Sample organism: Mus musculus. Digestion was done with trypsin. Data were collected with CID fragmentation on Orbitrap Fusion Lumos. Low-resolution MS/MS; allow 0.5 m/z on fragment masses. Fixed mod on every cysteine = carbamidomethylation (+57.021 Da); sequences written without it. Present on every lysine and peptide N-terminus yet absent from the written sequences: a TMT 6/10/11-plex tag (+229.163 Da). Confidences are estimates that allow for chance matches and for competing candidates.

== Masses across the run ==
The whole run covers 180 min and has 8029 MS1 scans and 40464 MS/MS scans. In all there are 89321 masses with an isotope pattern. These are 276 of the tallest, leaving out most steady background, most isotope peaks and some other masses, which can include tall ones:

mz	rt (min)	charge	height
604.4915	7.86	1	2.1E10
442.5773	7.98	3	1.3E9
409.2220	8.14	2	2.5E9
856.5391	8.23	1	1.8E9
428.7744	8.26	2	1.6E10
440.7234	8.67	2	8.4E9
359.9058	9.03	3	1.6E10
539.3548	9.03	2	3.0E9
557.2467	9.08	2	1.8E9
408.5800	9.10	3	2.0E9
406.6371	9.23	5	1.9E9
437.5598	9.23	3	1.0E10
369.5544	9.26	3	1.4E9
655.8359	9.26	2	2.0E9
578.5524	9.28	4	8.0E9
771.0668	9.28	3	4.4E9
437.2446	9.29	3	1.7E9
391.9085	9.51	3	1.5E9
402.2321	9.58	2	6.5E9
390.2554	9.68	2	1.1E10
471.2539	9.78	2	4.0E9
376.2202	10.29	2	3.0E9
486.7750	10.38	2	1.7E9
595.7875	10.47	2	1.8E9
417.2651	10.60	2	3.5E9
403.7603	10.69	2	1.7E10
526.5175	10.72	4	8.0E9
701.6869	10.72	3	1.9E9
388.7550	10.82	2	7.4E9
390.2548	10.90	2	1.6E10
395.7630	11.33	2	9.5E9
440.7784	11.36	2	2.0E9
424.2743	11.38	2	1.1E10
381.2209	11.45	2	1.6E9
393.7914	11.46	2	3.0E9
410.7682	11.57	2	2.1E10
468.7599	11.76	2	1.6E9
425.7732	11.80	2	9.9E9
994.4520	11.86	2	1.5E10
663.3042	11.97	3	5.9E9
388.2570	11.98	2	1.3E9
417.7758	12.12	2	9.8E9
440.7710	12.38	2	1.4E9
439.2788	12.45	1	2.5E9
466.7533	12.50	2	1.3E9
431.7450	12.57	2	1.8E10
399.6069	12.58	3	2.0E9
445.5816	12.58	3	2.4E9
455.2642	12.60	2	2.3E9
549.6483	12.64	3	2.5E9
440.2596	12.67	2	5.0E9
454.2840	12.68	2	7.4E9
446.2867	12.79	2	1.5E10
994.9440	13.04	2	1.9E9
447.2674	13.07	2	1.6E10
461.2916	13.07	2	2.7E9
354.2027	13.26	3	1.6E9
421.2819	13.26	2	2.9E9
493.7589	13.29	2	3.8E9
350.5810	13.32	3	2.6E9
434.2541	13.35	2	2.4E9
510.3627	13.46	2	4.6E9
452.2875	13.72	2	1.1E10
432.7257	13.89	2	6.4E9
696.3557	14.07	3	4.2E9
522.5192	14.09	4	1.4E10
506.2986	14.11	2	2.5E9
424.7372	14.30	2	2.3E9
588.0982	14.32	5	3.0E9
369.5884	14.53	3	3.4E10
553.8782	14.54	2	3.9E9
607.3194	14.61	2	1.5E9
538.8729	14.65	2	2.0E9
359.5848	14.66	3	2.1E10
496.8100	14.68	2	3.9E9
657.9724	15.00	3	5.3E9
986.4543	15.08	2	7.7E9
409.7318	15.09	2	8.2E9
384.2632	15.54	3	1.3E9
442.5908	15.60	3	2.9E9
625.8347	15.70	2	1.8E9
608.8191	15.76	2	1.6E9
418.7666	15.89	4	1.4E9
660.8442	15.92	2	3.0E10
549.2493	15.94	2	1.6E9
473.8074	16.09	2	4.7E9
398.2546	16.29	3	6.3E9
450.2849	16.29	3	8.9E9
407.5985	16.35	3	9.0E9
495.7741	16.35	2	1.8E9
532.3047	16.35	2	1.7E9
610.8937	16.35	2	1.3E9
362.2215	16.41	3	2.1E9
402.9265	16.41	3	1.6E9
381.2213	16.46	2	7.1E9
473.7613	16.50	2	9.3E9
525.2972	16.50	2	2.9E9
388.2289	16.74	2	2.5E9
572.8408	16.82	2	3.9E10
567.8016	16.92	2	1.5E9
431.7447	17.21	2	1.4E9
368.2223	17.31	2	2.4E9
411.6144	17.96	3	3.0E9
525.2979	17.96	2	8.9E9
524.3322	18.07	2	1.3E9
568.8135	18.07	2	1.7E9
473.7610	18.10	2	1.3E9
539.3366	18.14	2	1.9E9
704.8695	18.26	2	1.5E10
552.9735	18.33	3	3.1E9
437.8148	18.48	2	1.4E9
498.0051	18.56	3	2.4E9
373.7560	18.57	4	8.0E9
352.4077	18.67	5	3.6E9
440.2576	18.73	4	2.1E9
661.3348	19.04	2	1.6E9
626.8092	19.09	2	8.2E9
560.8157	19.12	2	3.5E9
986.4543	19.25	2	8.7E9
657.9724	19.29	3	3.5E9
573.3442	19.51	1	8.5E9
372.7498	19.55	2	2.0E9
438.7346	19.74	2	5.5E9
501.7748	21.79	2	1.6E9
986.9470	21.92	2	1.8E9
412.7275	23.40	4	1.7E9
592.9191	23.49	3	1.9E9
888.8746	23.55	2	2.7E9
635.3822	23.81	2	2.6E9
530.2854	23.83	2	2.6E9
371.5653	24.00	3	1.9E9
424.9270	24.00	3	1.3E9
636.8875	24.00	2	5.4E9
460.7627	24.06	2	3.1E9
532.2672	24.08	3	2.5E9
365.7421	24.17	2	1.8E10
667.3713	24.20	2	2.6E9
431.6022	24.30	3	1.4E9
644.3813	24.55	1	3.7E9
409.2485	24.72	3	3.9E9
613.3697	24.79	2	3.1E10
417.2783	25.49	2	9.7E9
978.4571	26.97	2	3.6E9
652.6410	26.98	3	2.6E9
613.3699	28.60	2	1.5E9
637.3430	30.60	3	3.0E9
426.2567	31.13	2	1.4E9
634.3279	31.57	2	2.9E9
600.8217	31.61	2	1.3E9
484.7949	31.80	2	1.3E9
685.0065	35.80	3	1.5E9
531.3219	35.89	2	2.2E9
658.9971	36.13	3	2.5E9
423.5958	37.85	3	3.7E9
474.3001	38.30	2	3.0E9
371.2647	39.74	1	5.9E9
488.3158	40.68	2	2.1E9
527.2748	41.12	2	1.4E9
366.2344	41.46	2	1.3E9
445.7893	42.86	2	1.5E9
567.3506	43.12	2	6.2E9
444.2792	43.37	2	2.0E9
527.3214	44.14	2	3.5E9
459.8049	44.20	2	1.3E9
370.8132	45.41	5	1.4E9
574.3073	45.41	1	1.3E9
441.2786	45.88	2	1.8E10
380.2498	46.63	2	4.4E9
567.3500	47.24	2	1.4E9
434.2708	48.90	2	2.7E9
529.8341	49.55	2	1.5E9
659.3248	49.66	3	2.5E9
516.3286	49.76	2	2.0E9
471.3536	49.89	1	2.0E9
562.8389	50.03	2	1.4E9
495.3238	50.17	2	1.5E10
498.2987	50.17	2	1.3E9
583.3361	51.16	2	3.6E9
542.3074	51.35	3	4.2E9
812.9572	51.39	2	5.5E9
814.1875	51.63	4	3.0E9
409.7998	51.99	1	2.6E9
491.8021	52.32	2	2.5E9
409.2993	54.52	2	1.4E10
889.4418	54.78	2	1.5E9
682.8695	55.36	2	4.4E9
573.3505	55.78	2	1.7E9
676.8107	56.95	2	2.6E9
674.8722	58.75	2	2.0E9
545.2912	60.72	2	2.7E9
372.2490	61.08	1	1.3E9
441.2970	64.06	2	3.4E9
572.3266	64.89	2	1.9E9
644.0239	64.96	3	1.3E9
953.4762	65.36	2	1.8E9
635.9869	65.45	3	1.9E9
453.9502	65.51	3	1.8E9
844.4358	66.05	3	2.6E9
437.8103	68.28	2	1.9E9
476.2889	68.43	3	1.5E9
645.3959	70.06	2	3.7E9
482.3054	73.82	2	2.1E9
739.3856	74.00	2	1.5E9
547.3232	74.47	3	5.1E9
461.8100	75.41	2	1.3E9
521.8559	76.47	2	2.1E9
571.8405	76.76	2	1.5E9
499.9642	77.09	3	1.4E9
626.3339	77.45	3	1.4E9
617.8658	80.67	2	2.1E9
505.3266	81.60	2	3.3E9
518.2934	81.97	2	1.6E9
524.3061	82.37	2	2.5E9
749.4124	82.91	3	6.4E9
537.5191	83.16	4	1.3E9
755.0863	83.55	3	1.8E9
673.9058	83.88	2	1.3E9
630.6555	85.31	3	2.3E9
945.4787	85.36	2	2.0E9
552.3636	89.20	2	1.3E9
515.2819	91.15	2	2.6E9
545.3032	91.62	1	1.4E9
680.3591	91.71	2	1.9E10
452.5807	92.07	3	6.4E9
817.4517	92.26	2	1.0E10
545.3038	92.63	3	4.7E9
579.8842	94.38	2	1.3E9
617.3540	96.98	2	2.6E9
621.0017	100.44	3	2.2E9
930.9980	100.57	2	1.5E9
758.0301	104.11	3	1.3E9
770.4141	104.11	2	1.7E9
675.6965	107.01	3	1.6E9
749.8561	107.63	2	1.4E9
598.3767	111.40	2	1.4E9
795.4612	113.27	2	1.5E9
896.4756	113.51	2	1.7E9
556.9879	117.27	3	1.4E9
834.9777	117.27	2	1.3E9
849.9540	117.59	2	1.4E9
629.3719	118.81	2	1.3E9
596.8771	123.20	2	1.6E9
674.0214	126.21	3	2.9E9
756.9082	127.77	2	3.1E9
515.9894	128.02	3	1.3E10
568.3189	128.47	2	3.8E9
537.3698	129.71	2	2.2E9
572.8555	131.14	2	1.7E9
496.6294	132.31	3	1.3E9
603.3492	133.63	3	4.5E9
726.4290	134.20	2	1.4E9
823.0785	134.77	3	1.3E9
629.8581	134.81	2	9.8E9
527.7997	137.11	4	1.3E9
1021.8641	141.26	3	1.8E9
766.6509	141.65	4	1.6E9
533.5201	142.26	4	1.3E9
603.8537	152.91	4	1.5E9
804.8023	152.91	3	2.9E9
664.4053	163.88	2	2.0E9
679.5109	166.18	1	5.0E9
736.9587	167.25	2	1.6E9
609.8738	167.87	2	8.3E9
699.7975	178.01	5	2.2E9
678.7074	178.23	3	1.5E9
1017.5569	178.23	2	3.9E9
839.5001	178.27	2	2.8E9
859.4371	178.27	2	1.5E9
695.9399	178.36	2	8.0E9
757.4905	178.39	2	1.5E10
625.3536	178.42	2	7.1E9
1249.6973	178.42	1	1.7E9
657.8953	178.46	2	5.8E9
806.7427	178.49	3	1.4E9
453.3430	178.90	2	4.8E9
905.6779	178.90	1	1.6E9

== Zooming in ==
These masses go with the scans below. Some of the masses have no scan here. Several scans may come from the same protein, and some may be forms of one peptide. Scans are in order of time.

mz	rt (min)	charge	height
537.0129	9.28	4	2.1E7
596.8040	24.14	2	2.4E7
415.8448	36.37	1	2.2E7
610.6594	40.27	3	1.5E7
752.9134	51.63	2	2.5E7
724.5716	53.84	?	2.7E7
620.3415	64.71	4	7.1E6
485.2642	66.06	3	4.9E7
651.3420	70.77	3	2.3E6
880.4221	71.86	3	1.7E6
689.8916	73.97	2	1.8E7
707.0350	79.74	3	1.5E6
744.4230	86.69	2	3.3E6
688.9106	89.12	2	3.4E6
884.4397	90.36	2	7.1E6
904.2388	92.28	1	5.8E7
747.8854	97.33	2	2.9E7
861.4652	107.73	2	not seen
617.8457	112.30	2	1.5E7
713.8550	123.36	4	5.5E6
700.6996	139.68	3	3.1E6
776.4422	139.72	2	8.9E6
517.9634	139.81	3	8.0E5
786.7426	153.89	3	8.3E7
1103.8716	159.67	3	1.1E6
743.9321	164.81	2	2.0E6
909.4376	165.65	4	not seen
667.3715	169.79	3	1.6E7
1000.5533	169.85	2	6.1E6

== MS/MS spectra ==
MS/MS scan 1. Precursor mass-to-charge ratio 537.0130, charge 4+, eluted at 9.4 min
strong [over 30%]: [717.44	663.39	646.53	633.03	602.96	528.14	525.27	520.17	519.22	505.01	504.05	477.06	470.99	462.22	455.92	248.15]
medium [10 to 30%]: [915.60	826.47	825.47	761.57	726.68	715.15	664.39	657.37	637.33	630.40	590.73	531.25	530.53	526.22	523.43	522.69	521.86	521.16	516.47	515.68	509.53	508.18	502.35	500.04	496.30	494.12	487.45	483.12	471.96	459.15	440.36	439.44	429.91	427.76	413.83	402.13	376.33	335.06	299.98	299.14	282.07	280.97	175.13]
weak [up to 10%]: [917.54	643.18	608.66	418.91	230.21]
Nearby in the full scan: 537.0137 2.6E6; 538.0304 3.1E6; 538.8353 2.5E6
Best candidate: GDGGGGSHSGDRN(deam)GAQEK 90%
Protein: Cilia- and flagella-associated protein 418 (Cfap418, Q3UJP5)
Matched peaks: 505.01 is y2 or b15(3+); 462.22 is b13(3+) or b9-H2O(2+); 646.53 is y10(2+); 602.96 is y9(2+); 633.03 is y3; 717.44 is b7; 525.27 is y13(3+); 477.06 is y11(3+); 402.13 is b2; 427.76 is b8(2+); 376.33 is y1; 630.40 is b6; 715.15 is y11(2+); 459.15 is b3

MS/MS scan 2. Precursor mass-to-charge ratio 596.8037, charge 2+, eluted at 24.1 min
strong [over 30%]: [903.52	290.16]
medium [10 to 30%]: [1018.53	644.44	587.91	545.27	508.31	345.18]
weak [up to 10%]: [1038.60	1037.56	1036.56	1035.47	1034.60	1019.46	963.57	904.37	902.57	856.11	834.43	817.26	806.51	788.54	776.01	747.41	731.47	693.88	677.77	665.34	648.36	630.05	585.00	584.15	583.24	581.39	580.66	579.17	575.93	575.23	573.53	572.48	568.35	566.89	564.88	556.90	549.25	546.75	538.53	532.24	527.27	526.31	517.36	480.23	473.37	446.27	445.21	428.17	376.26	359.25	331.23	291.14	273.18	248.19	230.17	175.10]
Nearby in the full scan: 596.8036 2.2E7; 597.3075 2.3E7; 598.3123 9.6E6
Best candidate: ESVVSGDDR 99%
Protein: Microtubule-associated protein 1B (Map1b, P14873)
Matched peaks: 903.52 is b7; 290.16 is y2; 1018.53 is b8; 587.91 is p-H2O(2+); 545.27 is b3; 644.44 is b4; 175.10 is y1; 904.37 is b7 M+1; 273.18 is y2-NH3; 834.43 is y8; 359.25 is b1; 731.47 is b5; 648.36 is y6; 788.54 is b6; 532.24 is y5-NH3; 446.27 is b2; 331.23 is a1; 445.21 is y4-NH3; 1019.46 is b8 M+1

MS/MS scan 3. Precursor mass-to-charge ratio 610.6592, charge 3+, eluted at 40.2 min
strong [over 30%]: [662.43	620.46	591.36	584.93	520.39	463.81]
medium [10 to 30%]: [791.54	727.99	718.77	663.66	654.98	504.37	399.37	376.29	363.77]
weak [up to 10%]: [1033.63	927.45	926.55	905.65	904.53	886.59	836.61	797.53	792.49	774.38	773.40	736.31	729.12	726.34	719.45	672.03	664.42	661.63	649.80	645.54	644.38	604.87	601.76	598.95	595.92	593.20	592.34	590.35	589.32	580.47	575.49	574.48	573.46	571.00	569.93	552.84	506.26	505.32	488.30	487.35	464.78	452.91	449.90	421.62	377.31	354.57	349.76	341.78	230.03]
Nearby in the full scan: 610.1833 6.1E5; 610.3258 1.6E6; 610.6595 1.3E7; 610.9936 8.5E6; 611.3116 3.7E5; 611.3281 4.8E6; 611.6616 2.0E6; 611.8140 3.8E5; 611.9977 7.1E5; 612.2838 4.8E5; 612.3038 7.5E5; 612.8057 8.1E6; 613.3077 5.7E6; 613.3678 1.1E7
Best candidate: EETHAELEASQK 99%
Protein: Myosin-1 (Myh1, Q5SX40) (or a close relative)
Matched peaks: 584.93 is b8(2+); 463.81 is b6(2+); 520.39 is b7(2+); 591.36 is y3; 620.46 is b9(2+); 662.43 is y4; 376.29 is y1; 791.54 is y5; 504.37 is y2; 727.99 is b11(2+); 654.98 is b10-H2O(2+); 363.77 is b4(2+); 399.37 is b5(2+); 718.77 is b11-H2O(2+); 904.53 is y6; 592.34 is y3 M+1; 726.34 is b4; 505.32 is y2 M+1; 672.03 is y10(2+); 792.49 is y5 M+1; 488.30 is b2; 797.53 is b5; 926.55 is b6; 773.40 is y5-H2O; 487.35 is y2-NH3; 589.32 is b3; 644.38 is y4-H2O; 1033.63 is y7; 552.84 is y8(2+); 905.65 is y6 M+1; 573.46 is y3-H2O; 927.45 is b6 M+1; 377.31 is y1 M+1

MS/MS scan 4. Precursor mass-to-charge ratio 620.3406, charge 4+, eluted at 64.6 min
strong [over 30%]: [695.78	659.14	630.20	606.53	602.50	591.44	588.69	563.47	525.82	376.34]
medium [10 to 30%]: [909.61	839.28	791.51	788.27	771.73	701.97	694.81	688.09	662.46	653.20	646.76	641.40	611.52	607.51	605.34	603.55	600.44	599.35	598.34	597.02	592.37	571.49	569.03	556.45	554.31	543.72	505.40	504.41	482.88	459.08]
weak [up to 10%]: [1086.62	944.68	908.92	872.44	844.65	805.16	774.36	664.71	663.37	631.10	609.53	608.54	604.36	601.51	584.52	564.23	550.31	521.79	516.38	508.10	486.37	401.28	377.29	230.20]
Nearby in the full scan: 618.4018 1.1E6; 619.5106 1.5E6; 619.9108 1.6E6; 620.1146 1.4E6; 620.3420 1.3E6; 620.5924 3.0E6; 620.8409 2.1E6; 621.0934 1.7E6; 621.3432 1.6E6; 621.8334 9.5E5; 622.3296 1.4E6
Against scan 3, this peptide measures about 648.38 Da heavier. Shared peaks include scan 3's y1, y2, y3, y4 and y5. Moved by the same mass, divided by the ion's charge: scan 3's b4(2+) to 688.09 (b7(2+) here), b6(2+) to 788.27 (b9(2+) here), b7(2+) to 844.65 (b10(2+) here), b8(2+) to 908.92 (b11(2+) here), b9(2+) to 944.68 (b12(2+) here).
Best candidate: QKYEETHAELEASQK 99%
Protein: Myosin-1 (Myh1, Q5SX40) (or a close relative)
Matched peaks: 606.53 is b11(3+); 525.82 is b9(3+); 563.47 is b10(3+); 376.34 is y1; 588.69 is y13(3+); 591.44 is y3; 630.20 is b12(3+); 659.14 is b13(3+); 504.41 is y2; 662.46 is y4; 701.97 is b14(3+) or y14-H2O(3+); 788.27 is b9(2+); 688.09 is b7(2+); 569.03 is b5(2+); 592.37 is y3 M+1; 482.88 is b8(3+); 791.51 is y5; 486.37 is y2-H2O; 377.29 is y1 M+1; 663.37 is y4 M+1; 844.65 is b10(2+); 944.68 is b12(2+); 908.92 is b11(2+); 1086.62 is y8-H2O; 774.36 is y5-NH3

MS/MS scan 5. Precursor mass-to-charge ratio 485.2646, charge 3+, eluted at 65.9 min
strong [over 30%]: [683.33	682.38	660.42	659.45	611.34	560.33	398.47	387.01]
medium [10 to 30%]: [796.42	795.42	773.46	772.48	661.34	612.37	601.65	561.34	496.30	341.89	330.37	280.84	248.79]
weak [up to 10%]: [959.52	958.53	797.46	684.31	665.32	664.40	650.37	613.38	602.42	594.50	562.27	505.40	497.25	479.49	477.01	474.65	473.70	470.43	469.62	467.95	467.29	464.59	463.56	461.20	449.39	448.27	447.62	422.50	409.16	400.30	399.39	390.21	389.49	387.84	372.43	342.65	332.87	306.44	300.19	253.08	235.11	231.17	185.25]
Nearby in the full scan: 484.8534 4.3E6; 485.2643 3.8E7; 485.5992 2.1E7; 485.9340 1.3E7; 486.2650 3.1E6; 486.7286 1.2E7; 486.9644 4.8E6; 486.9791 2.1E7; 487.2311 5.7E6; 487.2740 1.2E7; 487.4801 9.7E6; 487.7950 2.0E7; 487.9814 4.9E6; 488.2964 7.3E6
Best candidate: CVAVIADSRPH 95%
Protein: 5,6-dihydroxyindole-2-carboxylic acid oxidase (Tyrp1, P07147)
Matched peaks: 659.45 is b4; 682.38 is y6; 660.42 is b4 M+1; 611.34 is y5; 398.47 is y7(2+); 387.01 is b5(2+); 560.33 is b3; 341.89 is y6(2+); 601.65 is b9(2+); 248.79 is y4(2+); 496.30 is y4; 330.37 is b4(2+); 795.42 is y7; 772.48 is b5; 280.84 is b3(2+); 422.50 is b6(2+); 390.21 is b1; 253.08 is y2; 958.53 is b7; 235.11 is y2-H2O; 665.32 is y6-NH3; 664.40 is y6-H2O

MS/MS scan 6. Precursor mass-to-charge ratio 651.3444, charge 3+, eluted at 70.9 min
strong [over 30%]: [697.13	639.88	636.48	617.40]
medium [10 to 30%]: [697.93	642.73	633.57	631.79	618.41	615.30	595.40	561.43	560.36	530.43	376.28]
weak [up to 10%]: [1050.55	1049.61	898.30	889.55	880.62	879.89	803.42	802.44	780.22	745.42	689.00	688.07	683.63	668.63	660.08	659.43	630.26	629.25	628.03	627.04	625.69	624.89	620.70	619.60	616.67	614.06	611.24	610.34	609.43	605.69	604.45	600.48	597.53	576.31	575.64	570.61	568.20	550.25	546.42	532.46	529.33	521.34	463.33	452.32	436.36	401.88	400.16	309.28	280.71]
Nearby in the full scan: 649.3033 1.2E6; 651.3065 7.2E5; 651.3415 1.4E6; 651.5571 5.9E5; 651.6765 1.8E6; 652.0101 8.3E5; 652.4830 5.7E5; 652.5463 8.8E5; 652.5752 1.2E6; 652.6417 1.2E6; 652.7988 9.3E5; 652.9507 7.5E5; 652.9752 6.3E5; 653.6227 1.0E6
Best candidate: VTVGDTSCTGQGPSK 99%
Protein: RISC-loading complex subunit TARBP2 (Tarbp2, P97473)
Matched peaks: 697.13 is b12(2+); 617.40 is y4; 560.36 is y3; 618.41 is y4 M+1; 595.40 is b10-H2O(2+); 376.28 is y1; 561.43 is y3 M+1; 688.07 is b12-H2O(2+); 889.55 is b7; 1049.61 is b8; 529.33 is b3; 452.32 is y7(2+); 532.46 is y8(2+); 1050.55 is b8 M+1; 463.33 is y2

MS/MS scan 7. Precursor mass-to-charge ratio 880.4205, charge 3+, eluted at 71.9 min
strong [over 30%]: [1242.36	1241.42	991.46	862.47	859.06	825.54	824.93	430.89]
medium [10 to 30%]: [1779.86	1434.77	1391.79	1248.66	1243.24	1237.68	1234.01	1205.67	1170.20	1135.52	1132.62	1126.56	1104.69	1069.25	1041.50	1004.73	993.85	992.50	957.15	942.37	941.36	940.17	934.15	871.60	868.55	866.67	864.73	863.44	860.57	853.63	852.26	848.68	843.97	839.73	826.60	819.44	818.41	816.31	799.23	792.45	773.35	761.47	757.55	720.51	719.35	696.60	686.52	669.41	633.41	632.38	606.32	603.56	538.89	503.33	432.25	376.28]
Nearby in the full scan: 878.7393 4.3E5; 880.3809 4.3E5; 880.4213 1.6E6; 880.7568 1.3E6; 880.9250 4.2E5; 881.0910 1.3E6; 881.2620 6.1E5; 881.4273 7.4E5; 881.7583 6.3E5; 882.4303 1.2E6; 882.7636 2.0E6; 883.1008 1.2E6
Best candidate: AMAEEDN(deam)GSIGEETDSSPGRK 98%
Protein: Stromal interaction molecule 1 (Stim1, P70302)
Matched peaks: 824.93 is y14(2+); 991.46 is b7; 430.89 is y6(2+); 1170.20 is y20(2+); 860.57 is y6; 632.38 is b4; 1104.69 is y19(2+); 1779.86 is b15; 992.50 is b7 M+1; 538.89 is y8(2+); 1205.67 is y9; 761.47 is b5; 696.60 is y11(2+); 773.35 is y5 or b13-H2O(2+); 669.41 is y4-NH3; 940.17 is y16(2+); 1132.62 is b20(2+); 686.52 is y4; 1004.73 is y17(2+); 1434.77 is b12; 432.25 is b2; 1069.25 is y18(2+); 603.56 is y9(2+); 1391.79 is y11; 1248.66 is b10; 1135.52 is b9; 503.33 is b3; 934.15 is b16(2+); 376.28 is y1

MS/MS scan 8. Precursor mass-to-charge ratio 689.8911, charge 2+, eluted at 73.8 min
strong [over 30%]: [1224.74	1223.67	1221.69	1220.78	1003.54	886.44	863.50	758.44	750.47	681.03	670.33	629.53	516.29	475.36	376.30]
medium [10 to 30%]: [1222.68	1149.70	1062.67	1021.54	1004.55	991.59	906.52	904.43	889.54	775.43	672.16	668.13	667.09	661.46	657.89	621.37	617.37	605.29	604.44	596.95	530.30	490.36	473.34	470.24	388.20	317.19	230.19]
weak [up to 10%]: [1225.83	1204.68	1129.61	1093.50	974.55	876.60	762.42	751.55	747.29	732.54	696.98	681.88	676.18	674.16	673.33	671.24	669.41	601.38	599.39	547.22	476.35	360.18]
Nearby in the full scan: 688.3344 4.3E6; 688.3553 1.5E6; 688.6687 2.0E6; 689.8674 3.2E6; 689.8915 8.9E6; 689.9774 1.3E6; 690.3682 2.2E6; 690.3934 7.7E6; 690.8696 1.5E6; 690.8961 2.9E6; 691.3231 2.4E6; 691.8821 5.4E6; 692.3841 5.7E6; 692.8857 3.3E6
Best candidate: SAQIEMNK 99%
Protein: Myosin-1 (Myh1, Q5SX40) (or a close relative)
Matched peaks: 376.30 is y1; 1003.54 is b7; 516.29 is b3; 750.47 is y4; 681.03 is p-H2O(2+); 758.44 is b5; 629.53 is b4; 863.50 is y5; 621.37 is y3; 1062.67 is y7; 1004.55 is b7 M+1; 604.44 is y3-NH3; 317.19 is b1; 473.34 is y2-NH3; 490.36 is y2; 991.59 is y6; 388.20 is b2; 889.54 is b6; 601.38 is a4; 732.54 is y4-H2O; 974.55 is y6-NH3; 360.18 is a2; 751.55 is y4 M+1

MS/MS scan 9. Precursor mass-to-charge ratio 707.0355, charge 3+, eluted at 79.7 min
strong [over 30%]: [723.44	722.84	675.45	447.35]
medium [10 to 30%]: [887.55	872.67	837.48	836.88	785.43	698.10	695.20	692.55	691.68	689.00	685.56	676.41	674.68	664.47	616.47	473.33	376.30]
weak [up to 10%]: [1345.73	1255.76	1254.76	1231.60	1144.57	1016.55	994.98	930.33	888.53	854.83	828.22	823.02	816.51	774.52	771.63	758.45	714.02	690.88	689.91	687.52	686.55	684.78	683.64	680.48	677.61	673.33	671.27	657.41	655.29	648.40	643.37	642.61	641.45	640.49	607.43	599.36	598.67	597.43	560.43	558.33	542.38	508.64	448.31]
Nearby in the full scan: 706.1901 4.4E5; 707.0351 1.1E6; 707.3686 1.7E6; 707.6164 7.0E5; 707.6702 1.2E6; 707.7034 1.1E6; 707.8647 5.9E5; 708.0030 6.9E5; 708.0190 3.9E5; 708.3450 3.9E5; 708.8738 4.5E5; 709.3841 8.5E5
Best candidate: QAEEAEEQSNVN(deam)LAK 95%
Protein: Myosin-1 (Myh1, Q5SX40) (or a close relative)
Matched peaks: 722.84 is b11(2+); 675.45 is y4; 447.35 is y2; 872.67 is b14(2+) or y14-H2O(2+); 376.30 is y1; 836.88 is b13(2+); 616.47 is b9(2+); 676.41 is y4 M+1; 887.55 is b6; 664.47 is b10-H2O(2+); 774.52 is y5; 607.43 is b9-H2O(2+); 657.41 is y4-H2O; 1016.55 is b7; 758.45 is b5; 1144.57 is b8; 542.38 is y3-H2O; 448.31 is y2 M+1; 673.33 is b10(2+); 714.02 is b11-H2O(2+); 560.43 is y3; 558.33 is b3; 1345.73 is b10; 1231.60 is b9

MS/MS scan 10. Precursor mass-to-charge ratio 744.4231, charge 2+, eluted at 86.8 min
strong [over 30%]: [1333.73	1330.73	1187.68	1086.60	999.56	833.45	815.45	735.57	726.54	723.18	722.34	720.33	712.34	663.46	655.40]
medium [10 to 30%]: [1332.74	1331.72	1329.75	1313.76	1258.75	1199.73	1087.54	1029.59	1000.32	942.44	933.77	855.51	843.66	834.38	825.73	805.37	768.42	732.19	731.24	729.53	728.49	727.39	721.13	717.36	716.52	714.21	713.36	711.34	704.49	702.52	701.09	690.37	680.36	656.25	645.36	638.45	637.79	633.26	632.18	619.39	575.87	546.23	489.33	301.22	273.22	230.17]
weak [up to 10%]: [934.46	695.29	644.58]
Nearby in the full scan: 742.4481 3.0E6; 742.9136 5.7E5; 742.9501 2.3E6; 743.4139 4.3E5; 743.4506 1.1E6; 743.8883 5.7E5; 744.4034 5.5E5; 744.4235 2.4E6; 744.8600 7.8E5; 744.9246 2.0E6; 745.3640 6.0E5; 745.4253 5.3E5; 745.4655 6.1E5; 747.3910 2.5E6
Best candidate: ATSGSSLPVGINR 99%
Protein: CRK SH3-binding GNRP (Rapgef1, Q3UHC1)
Matched peaks: 735.57 is p-H2O(2+); 833.45 is b7; 1187.68 is y12; 1086.60 is y11; 655.40 is y6; 720.33 is b6; 999.56 is y10; 815.45 is b7-H2O; 1029.59 is b9; 489.33 is b3; 301.22 is b1; 1199.73 is b11; 721.13 is b6 M+1; 1313.76 is b12; 834.38 is b7 M+1; 546.23 is b4; 633.26 is b5; 855.51 is y8; 1087.54 is y11 M+1; 656.25 is y6 M+1; 942.44 is y9; 768.42 is y7; 273.22 is a1

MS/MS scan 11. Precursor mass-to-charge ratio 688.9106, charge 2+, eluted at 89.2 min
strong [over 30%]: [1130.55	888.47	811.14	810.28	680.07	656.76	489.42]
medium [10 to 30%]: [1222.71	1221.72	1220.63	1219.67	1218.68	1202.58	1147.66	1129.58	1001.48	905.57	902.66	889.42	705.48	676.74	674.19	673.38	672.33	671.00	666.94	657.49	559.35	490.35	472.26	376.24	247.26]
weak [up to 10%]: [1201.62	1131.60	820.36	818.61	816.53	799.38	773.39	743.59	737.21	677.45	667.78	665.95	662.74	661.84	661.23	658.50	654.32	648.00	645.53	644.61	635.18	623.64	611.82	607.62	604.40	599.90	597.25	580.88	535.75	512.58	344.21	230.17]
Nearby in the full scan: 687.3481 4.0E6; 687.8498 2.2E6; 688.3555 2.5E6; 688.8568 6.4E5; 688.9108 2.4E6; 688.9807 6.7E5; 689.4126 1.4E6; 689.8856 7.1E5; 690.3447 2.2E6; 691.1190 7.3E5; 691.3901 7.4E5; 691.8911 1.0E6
Best candidate: NQSITDLK 99%
Protein: Centrosomal protein of 290 kDa (Cep290, Q6A078)
Matched peaks: 489.42 is y2; 888.47 is b6; 680.07 is p-H2O(2+); 672.33 is b4; 889.42 is b6 M+1; 905.57 is y6; 705.48 is y4; 376.24 is y1; 1001.48 is b7; 559.35 is b3; 472.26 is b2; 490.35 is y2 M+1; 818.61 is y5; 344.21 is b1; 604.40 is y3; 773.39 is b5; 654.32 is b4-H2O

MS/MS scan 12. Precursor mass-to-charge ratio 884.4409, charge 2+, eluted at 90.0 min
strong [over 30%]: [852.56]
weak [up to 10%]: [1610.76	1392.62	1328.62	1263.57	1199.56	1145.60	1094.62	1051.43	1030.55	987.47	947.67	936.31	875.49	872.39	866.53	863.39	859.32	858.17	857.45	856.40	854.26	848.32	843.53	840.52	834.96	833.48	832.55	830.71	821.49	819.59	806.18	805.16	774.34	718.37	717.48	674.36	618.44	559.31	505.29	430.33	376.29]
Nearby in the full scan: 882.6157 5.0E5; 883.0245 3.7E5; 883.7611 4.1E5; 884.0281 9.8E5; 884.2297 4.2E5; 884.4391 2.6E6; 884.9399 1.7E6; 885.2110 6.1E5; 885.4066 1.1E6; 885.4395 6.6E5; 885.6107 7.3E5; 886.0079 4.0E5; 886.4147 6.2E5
Best candidate: AEEDM(ox)DDVLEK 99%
Protein: Microtubule-associated protein 1B (Map1b, P14873)
Matched peaks: 674.36 is b4; 832.55 is y5; 717.48 is y4; 1051.43 is b7; 875.49 is p-H2O(2+); 1094.62 is y7; 936.31 is b6; 376.29 is y1; 1392.62 is b10; 505.29 is y2; 833.48 is y5 M+1; 618.44 is y3; 718.37 is y4 M+1; 559.31 is b3; 1263.57 is b9

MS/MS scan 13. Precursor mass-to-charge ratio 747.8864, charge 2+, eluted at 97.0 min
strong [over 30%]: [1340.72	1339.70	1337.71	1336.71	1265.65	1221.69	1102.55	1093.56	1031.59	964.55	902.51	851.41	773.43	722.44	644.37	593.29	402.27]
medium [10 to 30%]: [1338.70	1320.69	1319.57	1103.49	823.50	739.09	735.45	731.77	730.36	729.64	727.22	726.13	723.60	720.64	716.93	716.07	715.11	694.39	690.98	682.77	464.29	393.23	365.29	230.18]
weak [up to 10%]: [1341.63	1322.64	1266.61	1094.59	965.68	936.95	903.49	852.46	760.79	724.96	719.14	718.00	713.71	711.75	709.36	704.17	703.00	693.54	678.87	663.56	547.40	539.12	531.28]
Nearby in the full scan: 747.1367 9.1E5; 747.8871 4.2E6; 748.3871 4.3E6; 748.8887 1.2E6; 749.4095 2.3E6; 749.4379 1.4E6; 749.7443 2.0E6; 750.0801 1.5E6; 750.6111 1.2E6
Best candidate: YAEEELEQVR 99%
Protein: Stromal interaction molecule 1 (Stim1, P70302)
Matched peaks: 851.41 is b5; 1093.56 is b7; 1102.55 is y9; 722.44 is b4; 644.37 is y5; 964.55 is b6; 593.29 is b3; 902.51 is y7; 1221.69 is b8; 773.43 is y6; 1031.59 is y8; 402.27 is y3; 393.23 is b1; 739.09 is p-H2O(2+); 1320.69 is b9; 464.29 is b2; 365.29 is a1; 694.39 is a4; 723.60 is b4 M+1; 1103.49 is y9 M+1; 531.28 is y4; 1094.59 is b7 M+1; 965.68 is b6 M+1; 903.49 is y7 M+1; 852.46 is b5 M+1

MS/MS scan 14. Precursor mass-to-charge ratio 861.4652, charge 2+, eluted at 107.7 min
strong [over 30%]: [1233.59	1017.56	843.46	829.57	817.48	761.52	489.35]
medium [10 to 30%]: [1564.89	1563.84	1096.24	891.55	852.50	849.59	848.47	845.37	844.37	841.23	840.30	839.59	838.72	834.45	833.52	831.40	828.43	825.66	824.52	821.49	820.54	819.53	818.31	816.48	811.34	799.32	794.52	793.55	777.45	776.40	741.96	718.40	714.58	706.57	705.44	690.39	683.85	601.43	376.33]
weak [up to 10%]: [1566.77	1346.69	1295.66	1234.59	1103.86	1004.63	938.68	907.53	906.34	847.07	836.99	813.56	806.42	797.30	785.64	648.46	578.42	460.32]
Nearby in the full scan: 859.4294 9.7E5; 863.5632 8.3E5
Best candidate: TEEEIADTDLK 99%
Protein: Cyclin-D-binding Myb-like transcription factor 1 (Dmtf1, Q8CE22)
Matched peaks: 1233.59 is b9; 489.35 is y2; 1017.56 is b7; 705.44 is y4; 831.40 is b5; 718.40 is b4; 820.54 is y5; 376.33 is y1; 852.50 is p-H2O(2+); 706.57 is y4 M+1; 891.55 is y6; 690.39 is a4; 821.49 is y5 M+1; 1004.63 is y7; 460.32 is b2; 1346.69 is b10; 1234.59 is b9 M+1

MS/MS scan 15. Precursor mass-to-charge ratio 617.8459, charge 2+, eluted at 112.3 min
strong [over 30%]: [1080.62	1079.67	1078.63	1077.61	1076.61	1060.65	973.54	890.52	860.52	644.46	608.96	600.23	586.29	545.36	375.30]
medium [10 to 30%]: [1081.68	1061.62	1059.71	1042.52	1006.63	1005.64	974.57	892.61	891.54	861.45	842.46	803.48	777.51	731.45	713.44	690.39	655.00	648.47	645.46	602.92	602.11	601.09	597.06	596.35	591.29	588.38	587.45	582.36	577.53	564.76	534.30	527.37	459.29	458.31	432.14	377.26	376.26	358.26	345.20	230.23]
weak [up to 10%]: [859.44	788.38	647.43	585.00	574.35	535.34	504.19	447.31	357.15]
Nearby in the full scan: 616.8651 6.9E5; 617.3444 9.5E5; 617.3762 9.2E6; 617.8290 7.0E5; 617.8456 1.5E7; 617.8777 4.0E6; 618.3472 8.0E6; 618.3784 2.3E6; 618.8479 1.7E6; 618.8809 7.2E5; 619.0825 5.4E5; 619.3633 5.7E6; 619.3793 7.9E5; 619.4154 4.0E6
Best candidate: DSLVSQ(deam)LSR 99%
Protein: Myosin-1 (Myh1, Q5SX40)
Matched peaks: 860.52 is b6; 608.96 is p-H2O(2+); 890.52 is y8; 545.36 is b3; 375.30 is y3; 644.46 is b4; 973.54 is b7; 1060.65 is b8; 345.20 is b1; 731.45 is b5; 842.46 is b6-H2O; 891.54 is y8 M+1; 690.39 is y6; 861.45 is b6 M+1; 591.29 is y5; 1061.62 is b8 M+1; 803.48 is y7; 432.14 is b2; 974.57 is b7 M+1; 358.26 is y3-NH3; 1042.52 is b8-H2O; 645.46 is b4 M+1; 527.37 is b3-H2O; 713.44 is b5-H2O; 574.35 is y5-NH3; 504.19 is y4

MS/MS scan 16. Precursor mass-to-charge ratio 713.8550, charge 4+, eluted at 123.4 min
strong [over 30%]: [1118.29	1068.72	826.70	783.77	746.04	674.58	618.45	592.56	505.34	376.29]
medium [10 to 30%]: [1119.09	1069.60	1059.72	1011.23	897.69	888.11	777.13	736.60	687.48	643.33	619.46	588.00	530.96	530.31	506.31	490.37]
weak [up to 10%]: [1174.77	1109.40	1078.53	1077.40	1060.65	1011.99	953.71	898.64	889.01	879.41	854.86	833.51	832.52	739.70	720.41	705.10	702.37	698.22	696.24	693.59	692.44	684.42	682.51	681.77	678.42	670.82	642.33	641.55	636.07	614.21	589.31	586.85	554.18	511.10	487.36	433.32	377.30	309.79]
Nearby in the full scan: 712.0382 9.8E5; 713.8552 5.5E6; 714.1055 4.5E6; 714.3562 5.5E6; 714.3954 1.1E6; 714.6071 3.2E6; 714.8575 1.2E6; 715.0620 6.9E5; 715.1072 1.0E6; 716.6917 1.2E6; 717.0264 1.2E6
Against scan 12, this peptide measures about 1084.52 Da heavier. Shared peaks include scan 12's y1, y2, y3 and y5.
Best candidate: RESVVSGDDRAEEDMDDVLEK 99%
Protein: Microtubule-associated protein 1B (Map1b, P14873)
Matched peaks: 746.04 is b18(3+); 1068.72 is b17(2+); 505.34 is y2; 1118.29 is b18(2+); 618.45 is y3; 592.56 is b14(3+); 674.58 is b16(3+); 826.70 is b20(3+); 783.77 is b19(3+); 376.29 is y1; 530.31 is b8(2+); 619.46 is y3 M+1; 506.31 is y2 M+1; 897.69 is y13(2+); 888.11 is b14(2+); 1011.23 is b16(2+); 588.00 is b9(2+); 1059.72 is b8 or b17-H2O(2+); 487.36 is a2 or y2-H2O; 554.18 is b13(3+); 636.07 is b15(3+); 832.52 is y5; 1078.53 is y7; 953.71 is b15(2+); 684.42 is b4-NH3; 309.79 is y3(2+); 833.51 is y5 M+1; 377.30 is y1 M+1

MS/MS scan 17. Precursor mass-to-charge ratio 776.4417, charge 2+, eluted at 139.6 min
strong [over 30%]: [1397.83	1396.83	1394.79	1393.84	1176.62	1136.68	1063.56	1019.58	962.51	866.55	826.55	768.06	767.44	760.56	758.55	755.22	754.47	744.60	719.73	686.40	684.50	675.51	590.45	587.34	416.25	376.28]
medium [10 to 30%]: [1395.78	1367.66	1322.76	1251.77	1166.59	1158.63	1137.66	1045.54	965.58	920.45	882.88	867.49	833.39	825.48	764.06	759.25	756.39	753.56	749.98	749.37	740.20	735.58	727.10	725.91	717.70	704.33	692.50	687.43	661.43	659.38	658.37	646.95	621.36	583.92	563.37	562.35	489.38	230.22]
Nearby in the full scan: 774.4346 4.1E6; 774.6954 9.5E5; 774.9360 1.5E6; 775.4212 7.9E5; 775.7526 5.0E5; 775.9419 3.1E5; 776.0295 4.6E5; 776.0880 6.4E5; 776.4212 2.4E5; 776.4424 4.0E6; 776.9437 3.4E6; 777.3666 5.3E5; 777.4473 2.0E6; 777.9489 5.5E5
Best candidate: ADGNVFETIK 99%
Protein: WD repeat domain 17 (Wdr17, E9Q271)
Matched peaks: 1136.68 is y8; 376.28 is y1; 416.25 is b2; 866.55 is y5; 686.40 is b5; 767.44 is p-H2O(2+); 962.51 is b7; 590.45 is y3; 1176.62 is b9; 587.34 is b4; 1063.56 is b8; 489.38 is y2; 658.37 is a5; 1158.63 is b9-H2O; 1251.77 is y9; 833.39 is b6; 1045.54 is b8-H2O; 1137.66 is y8 M+1; 965.58 is y6; 867.49 is y5 M+1; 687.43 is b5 M+1

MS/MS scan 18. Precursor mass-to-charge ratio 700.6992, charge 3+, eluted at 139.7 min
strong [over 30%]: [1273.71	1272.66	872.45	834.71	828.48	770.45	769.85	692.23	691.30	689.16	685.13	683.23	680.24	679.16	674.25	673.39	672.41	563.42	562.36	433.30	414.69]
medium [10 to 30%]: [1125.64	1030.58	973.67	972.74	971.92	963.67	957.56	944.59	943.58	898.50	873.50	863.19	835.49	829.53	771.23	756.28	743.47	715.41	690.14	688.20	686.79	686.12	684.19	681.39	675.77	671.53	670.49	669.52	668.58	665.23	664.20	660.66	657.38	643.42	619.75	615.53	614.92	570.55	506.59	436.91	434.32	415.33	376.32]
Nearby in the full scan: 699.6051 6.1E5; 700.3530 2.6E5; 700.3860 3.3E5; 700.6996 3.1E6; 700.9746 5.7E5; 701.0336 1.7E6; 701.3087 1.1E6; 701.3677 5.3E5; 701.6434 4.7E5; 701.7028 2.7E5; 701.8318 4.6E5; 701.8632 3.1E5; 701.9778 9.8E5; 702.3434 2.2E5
Best candidate: ALEEAEASLEHEEGK 99%
Protein: Myosin-1 (Myh1, Q5SX40) (or a close relative)
Matched peaks: 562.36 is y3; 691.30 is y4; 433.30 is y2; 834.71 is b13(2+); 414.69 is y5(2+); 828.48 is y5; 679.16 is y10(2+); 1272.66 is b10; 1273.71 is b10 M+1; 769.85 is b12(2+); 563.42 is y3 M+1; 872.45 is b6; 672.41 is b4; 829.53 is y5 M+1; 415.33 is y2-H2O; 1030.58 is b8; 957.56 is y6; 743.47 is b5; 943.58 is b7; 873.50 is b6 M+1; 863.19 is b14(2+); 614.92 is y9(2+); 376.32 is y1; 434.32 is y2 M+1; 1125.64 is b9-H2O; 944.59 is b7 M+1

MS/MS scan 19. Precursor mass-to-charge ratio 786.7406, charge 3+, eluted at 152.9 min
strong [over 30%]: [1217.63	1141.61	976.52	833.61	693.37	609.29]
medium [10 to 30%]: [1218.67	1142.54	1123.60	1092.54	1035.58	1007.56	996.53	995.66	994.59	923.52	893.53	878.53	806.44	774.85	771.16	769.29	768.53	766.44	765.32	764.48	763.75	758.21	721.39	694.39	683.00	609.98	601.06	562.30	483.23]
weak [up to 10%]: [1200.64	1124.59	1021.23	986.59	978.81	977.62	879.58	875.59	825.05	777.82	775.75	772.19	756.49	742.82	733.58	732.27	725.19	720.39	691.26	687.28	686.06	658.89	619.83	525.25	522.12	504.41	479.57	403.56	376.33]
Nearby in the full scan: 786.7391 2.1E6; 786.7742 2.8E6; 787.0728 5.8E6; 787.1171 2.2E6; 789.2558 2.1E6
Best candidate: YNADISTFPLENAPIGHNR 99%
Protein: 5,6-dihydroxyindole-2-carboxylic acid oxidase (Tyrp1, P07147)
Matched peaks: 693.37 is y6 or b4; 1141.61 is b8; 1217.63 is y11; 833.61 is y15(2+) or b13(2+); 609.29 is y11(2+); 976.52 is b7-H2O; 994.59 is b7; 878.53 is y8; 683.00 is y12(2+); 1218.67 is y11 M+1; 1123.60 is b8-H2O; 995.66 is b7 M+1; 1142.54 is b8 M+1; 1007.56 is y9; 764.48 is y7; 806.44 is b5; 1092.54 is b18(2+); 483.23 is y4; 893.53 is b6; 1035.58 is b17(2+); 977.62 is b7-H2O M+1; 733.58 is y13(2+); 879.58 is y8 M+1; 1200.64 is y11-NH3; 875.59 is b6-H2O; 619.83 is b9(2+); 504.41 is y9(2+)

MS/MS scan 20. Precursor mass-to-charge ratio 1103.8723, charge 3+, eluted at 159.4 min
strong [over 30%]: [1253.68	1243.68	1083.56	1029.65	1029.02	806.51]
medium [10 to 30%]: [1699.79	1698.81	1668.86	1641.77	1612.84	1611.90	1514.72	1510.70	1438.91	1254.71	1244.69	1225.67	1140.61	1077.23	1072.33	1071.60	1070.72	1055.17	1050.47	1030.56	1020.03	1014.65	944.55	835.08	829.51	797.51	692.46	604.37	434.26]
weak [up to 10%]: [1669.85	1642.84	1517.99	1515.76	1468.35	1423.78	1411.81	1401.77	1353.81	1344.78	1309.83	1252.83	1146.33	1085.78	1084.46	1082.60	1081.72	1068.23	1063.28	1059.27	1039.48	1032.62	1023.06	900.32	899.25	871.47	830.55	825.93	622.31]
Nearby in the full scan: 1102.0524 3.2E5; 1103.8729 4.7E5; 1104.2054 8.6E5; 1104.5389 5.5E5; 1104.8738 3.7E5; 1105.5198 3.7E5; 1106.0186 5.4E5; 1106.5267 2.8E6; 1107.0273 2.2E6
Best candidate: unknown

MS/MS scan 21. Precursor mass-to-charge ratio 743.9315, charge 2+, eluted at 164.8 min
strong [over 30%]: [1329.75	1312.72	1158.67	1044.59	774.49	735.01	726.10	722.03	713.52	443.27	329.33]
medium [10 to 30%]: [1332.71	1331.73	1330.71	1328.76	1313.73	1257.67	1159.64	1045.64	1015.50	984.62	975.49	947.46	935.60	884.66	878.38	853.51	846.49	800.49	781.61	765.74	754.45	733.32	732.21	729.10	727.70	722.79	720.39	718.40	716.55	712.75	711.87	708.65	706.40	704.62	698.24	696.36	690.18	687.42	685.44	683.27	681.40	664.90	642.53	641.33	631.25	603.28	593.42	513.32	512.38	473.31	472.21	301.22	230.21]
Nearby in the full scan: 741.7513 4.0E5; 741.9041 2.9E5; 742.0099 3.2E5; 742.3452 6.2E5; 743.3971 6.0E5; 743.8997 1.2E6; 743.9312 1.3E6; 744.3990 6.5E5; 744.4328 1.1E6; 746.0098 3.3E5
Best candidate: VNPFSPLGTGIR 99%
Protein: WD repeat domain 17 (Wdr17, E9Q271)
Matched peaks: 1158.67 is y11; 1044.59 is y10; 735.01 is p-H2O(2+); 443.27 is b2; 774.49 is b5; 713.52 is y7; 329.33 is b1; 1312.72 is b11; 687.42 is b4; 512.38 is a3; 984.62 is b7; 1045.64 is y10 M+1; 1159.64 is y11 M+1; 301.22 is a1; 800.49 is y8; 853.51 is b6-H2O; 1313.73 is b11 M+1; 947.46 is y9

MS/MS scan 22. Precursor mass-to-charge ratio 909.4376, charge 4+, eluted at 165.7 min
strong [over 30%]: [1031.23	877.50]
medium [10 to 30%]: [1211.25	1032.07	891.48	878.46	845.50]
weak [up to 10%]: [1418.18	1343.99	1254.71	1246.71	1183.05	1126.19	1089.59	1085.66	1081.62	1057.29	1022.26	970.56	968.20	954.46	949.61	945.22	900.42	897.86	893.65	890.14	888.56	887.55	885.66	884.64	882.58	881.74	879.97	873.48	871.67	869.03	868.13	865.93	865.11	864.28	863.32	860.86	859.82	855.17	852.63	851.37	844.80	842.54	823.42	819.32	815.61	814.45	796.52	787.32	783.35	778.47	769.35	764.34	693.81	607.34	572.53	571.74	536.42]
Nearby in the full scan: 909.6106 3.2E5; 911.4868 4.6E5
Best candidate: EAELAAGEAAAGDSTPGSSPSSLYYEEPLGQPPR with an M+1 precursor 90%
Protein: Myopalladin (Mypn, Q5DTJ9)
Matched peaks: 1031.23 is y19(2+); 1211.25 is y23(2+); 571.74 is b10(2+); 764.34 is y7; 607.34 is b11(2+); 1081.62 is y20(2+); 796.52 is b6-H2O; 1246.71 is y24(2+); 814.45 is b6

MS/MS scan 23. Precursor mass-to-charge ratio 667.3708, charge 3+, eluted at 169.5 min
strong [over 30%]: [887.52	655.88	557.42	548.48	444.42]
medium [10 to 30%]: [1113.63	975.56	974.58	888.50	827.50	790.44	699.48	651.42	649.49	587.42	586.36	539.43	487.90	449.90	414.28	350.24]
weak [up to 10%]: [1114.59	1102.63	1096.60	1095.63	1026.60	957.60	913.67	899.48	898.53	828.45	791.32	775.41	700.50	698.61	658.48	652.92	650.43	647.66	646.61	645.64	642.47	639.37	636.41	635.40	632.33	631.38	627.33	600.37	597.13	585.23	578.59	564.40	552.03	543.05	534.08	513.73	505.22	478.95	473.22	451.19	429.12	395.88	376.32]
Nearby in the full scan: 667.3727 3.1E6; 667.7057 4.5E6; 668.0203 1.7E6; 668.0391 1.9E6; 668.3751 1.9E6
Best candidate: NELLQAQSPPELYLR 99%
Protein: BAG family molecular chaperone regulator 5 (Bag5, Q8CI32)
Matched peaks: 557.42 is b8(2+); 887.52 is y7; 444.42 is y7(2+); 548.48 is b8-H2O(2+); 974.58 is y8; 888.50 is y7 M+1; 449.90 is b6(2+); 827.50 is b5; 699.48 is b4; 586.36 is b3; 487.90 is y8(2+); 1113.63 is b8; 350.24 is b4(2+); 975.56 is y8 M+1; 414.28 is b5(2+); 790.44 is y6; 651.42 is y11(2+); 1026.60 is b7; 898.53 is b6; 1095.63 is b8-H2O; 1114.59 is b8 M+1; 1102.63 is y9; 828.45 is b5 M+1; 700.50 is b4 M+1; 451.19 is y3; 899.48 is b6 M+1; 791.32 is y6 M+1; 564.40 is y4; 473.22 is b2; 775.41 is b12(2+)

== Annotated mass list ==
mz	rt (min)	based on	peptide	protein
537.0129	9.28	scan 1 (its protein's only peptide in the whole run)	GDGGGGSHSGDRN(deam)GAQEK	Cfap418 (rests on one peptide)
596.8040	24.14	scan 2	ESVVSGDDR	Map1b
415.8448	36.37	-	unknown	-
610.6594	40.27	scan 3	EETHAELEASQK	Myh1 (or a close relative)
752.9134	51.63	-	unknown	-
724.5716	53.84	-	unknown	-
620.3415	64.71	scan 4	QKYEETHAELEASQK	Myh1 (or a close relative)
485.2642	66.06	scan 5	CVAVIADSRPH	Tyrp1
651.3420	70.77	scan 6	VTVGDTSCTGQGPSK	Tarbp2
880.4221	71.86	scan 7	AMAEEDN(deam)GSIGEETDSSPGRK	Stim1
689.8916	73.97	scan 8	SAQIEMNK	Myh1 (or a close relative)
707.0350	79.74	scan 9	QAEEAEEQSNVN(deam)LAK	Myh1 (or a close relative)
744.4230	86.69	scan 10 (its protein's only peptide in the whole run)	ATSGSSLPVGINR	Rapgef1 (rests on one peptide)
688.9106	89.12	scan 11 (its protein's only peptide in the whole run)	NQSITDLK	Cep290 (rests on one peptide)
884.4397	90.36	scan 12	AEEDM(ox)DDVLEK	Map1b
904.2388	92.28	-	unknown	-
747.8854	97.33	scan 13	YAEEELEQVR	Stim1
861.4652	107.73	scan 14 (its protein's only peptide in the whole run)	TEEEIADTDLK	Dmtf1 (rests on one peptide)
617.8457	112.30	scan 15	DSLVSQ(deam)LSR	Myh1
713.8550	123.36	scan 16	RESVVSGDDRAEEDMDDVLEK	Map1b
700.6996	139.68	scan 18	ALEEAEASLEHEEGK	Myh1 (or a close relative)
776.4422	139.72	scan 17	ADGNVFETIK	Wdr17
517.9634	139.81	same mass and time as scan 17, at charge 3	ADGNVFETIK	Wdr17
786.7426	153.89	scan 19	YNADISTFPLENAPIGHNR	Tyrp1
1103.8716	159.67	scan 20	unknown	-
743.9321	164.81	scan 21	VNPFSPLGTGIR	Wdr17
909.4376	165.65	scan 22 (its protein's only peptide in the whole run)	EAELAAGEAAAGDSTPGSSPSSLYYEEPLGQPPR with an M+1 precursor	Mypn (rests on one peptide)
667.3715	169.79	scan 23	NELLQAQSPPELYLR	Bag5
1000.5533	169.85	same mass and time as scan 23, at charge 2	NELLQAQSPPELYLR	Bag5

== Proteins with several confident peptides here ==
- Scans 2, 12 and 16: 3 peptides of Microtubule-associated protein 1B (Map1b, P14873). These scans cover residues 987-1007 of its 2464 residues.
- Scans 3, 4, 8, 9, 15 and 18: 6 peptides of Myosin-1 (Myh1, Q5SX40). These scans cover residues 1165-1172, 1302-1310, 1465-1479, 1550-1564 and 1888-1902 of its 1942 residues. 5 of the peptides could also come from a close relative.
- Scans 5 and 19: 2 peptides of 5,6-dihydroxyindole-2-carboxylic acid oxidase (Tyrp1, P07147). These scans cover residues 65-75 and 418-436 of its 537 residues.
- Scans 7 and 13: 2 peptides of Stromal interaction molecule 1 (Stim1, P70302). These scans cover residues 316-325 and 652-672 of its 685 residues.
- Scans 17 and 21: 2 peptides of WD repeat domain 17 (Wdr17, E9Q271). These scans cover residues 1091-1100 and 1307-1318 of its 1322 residues.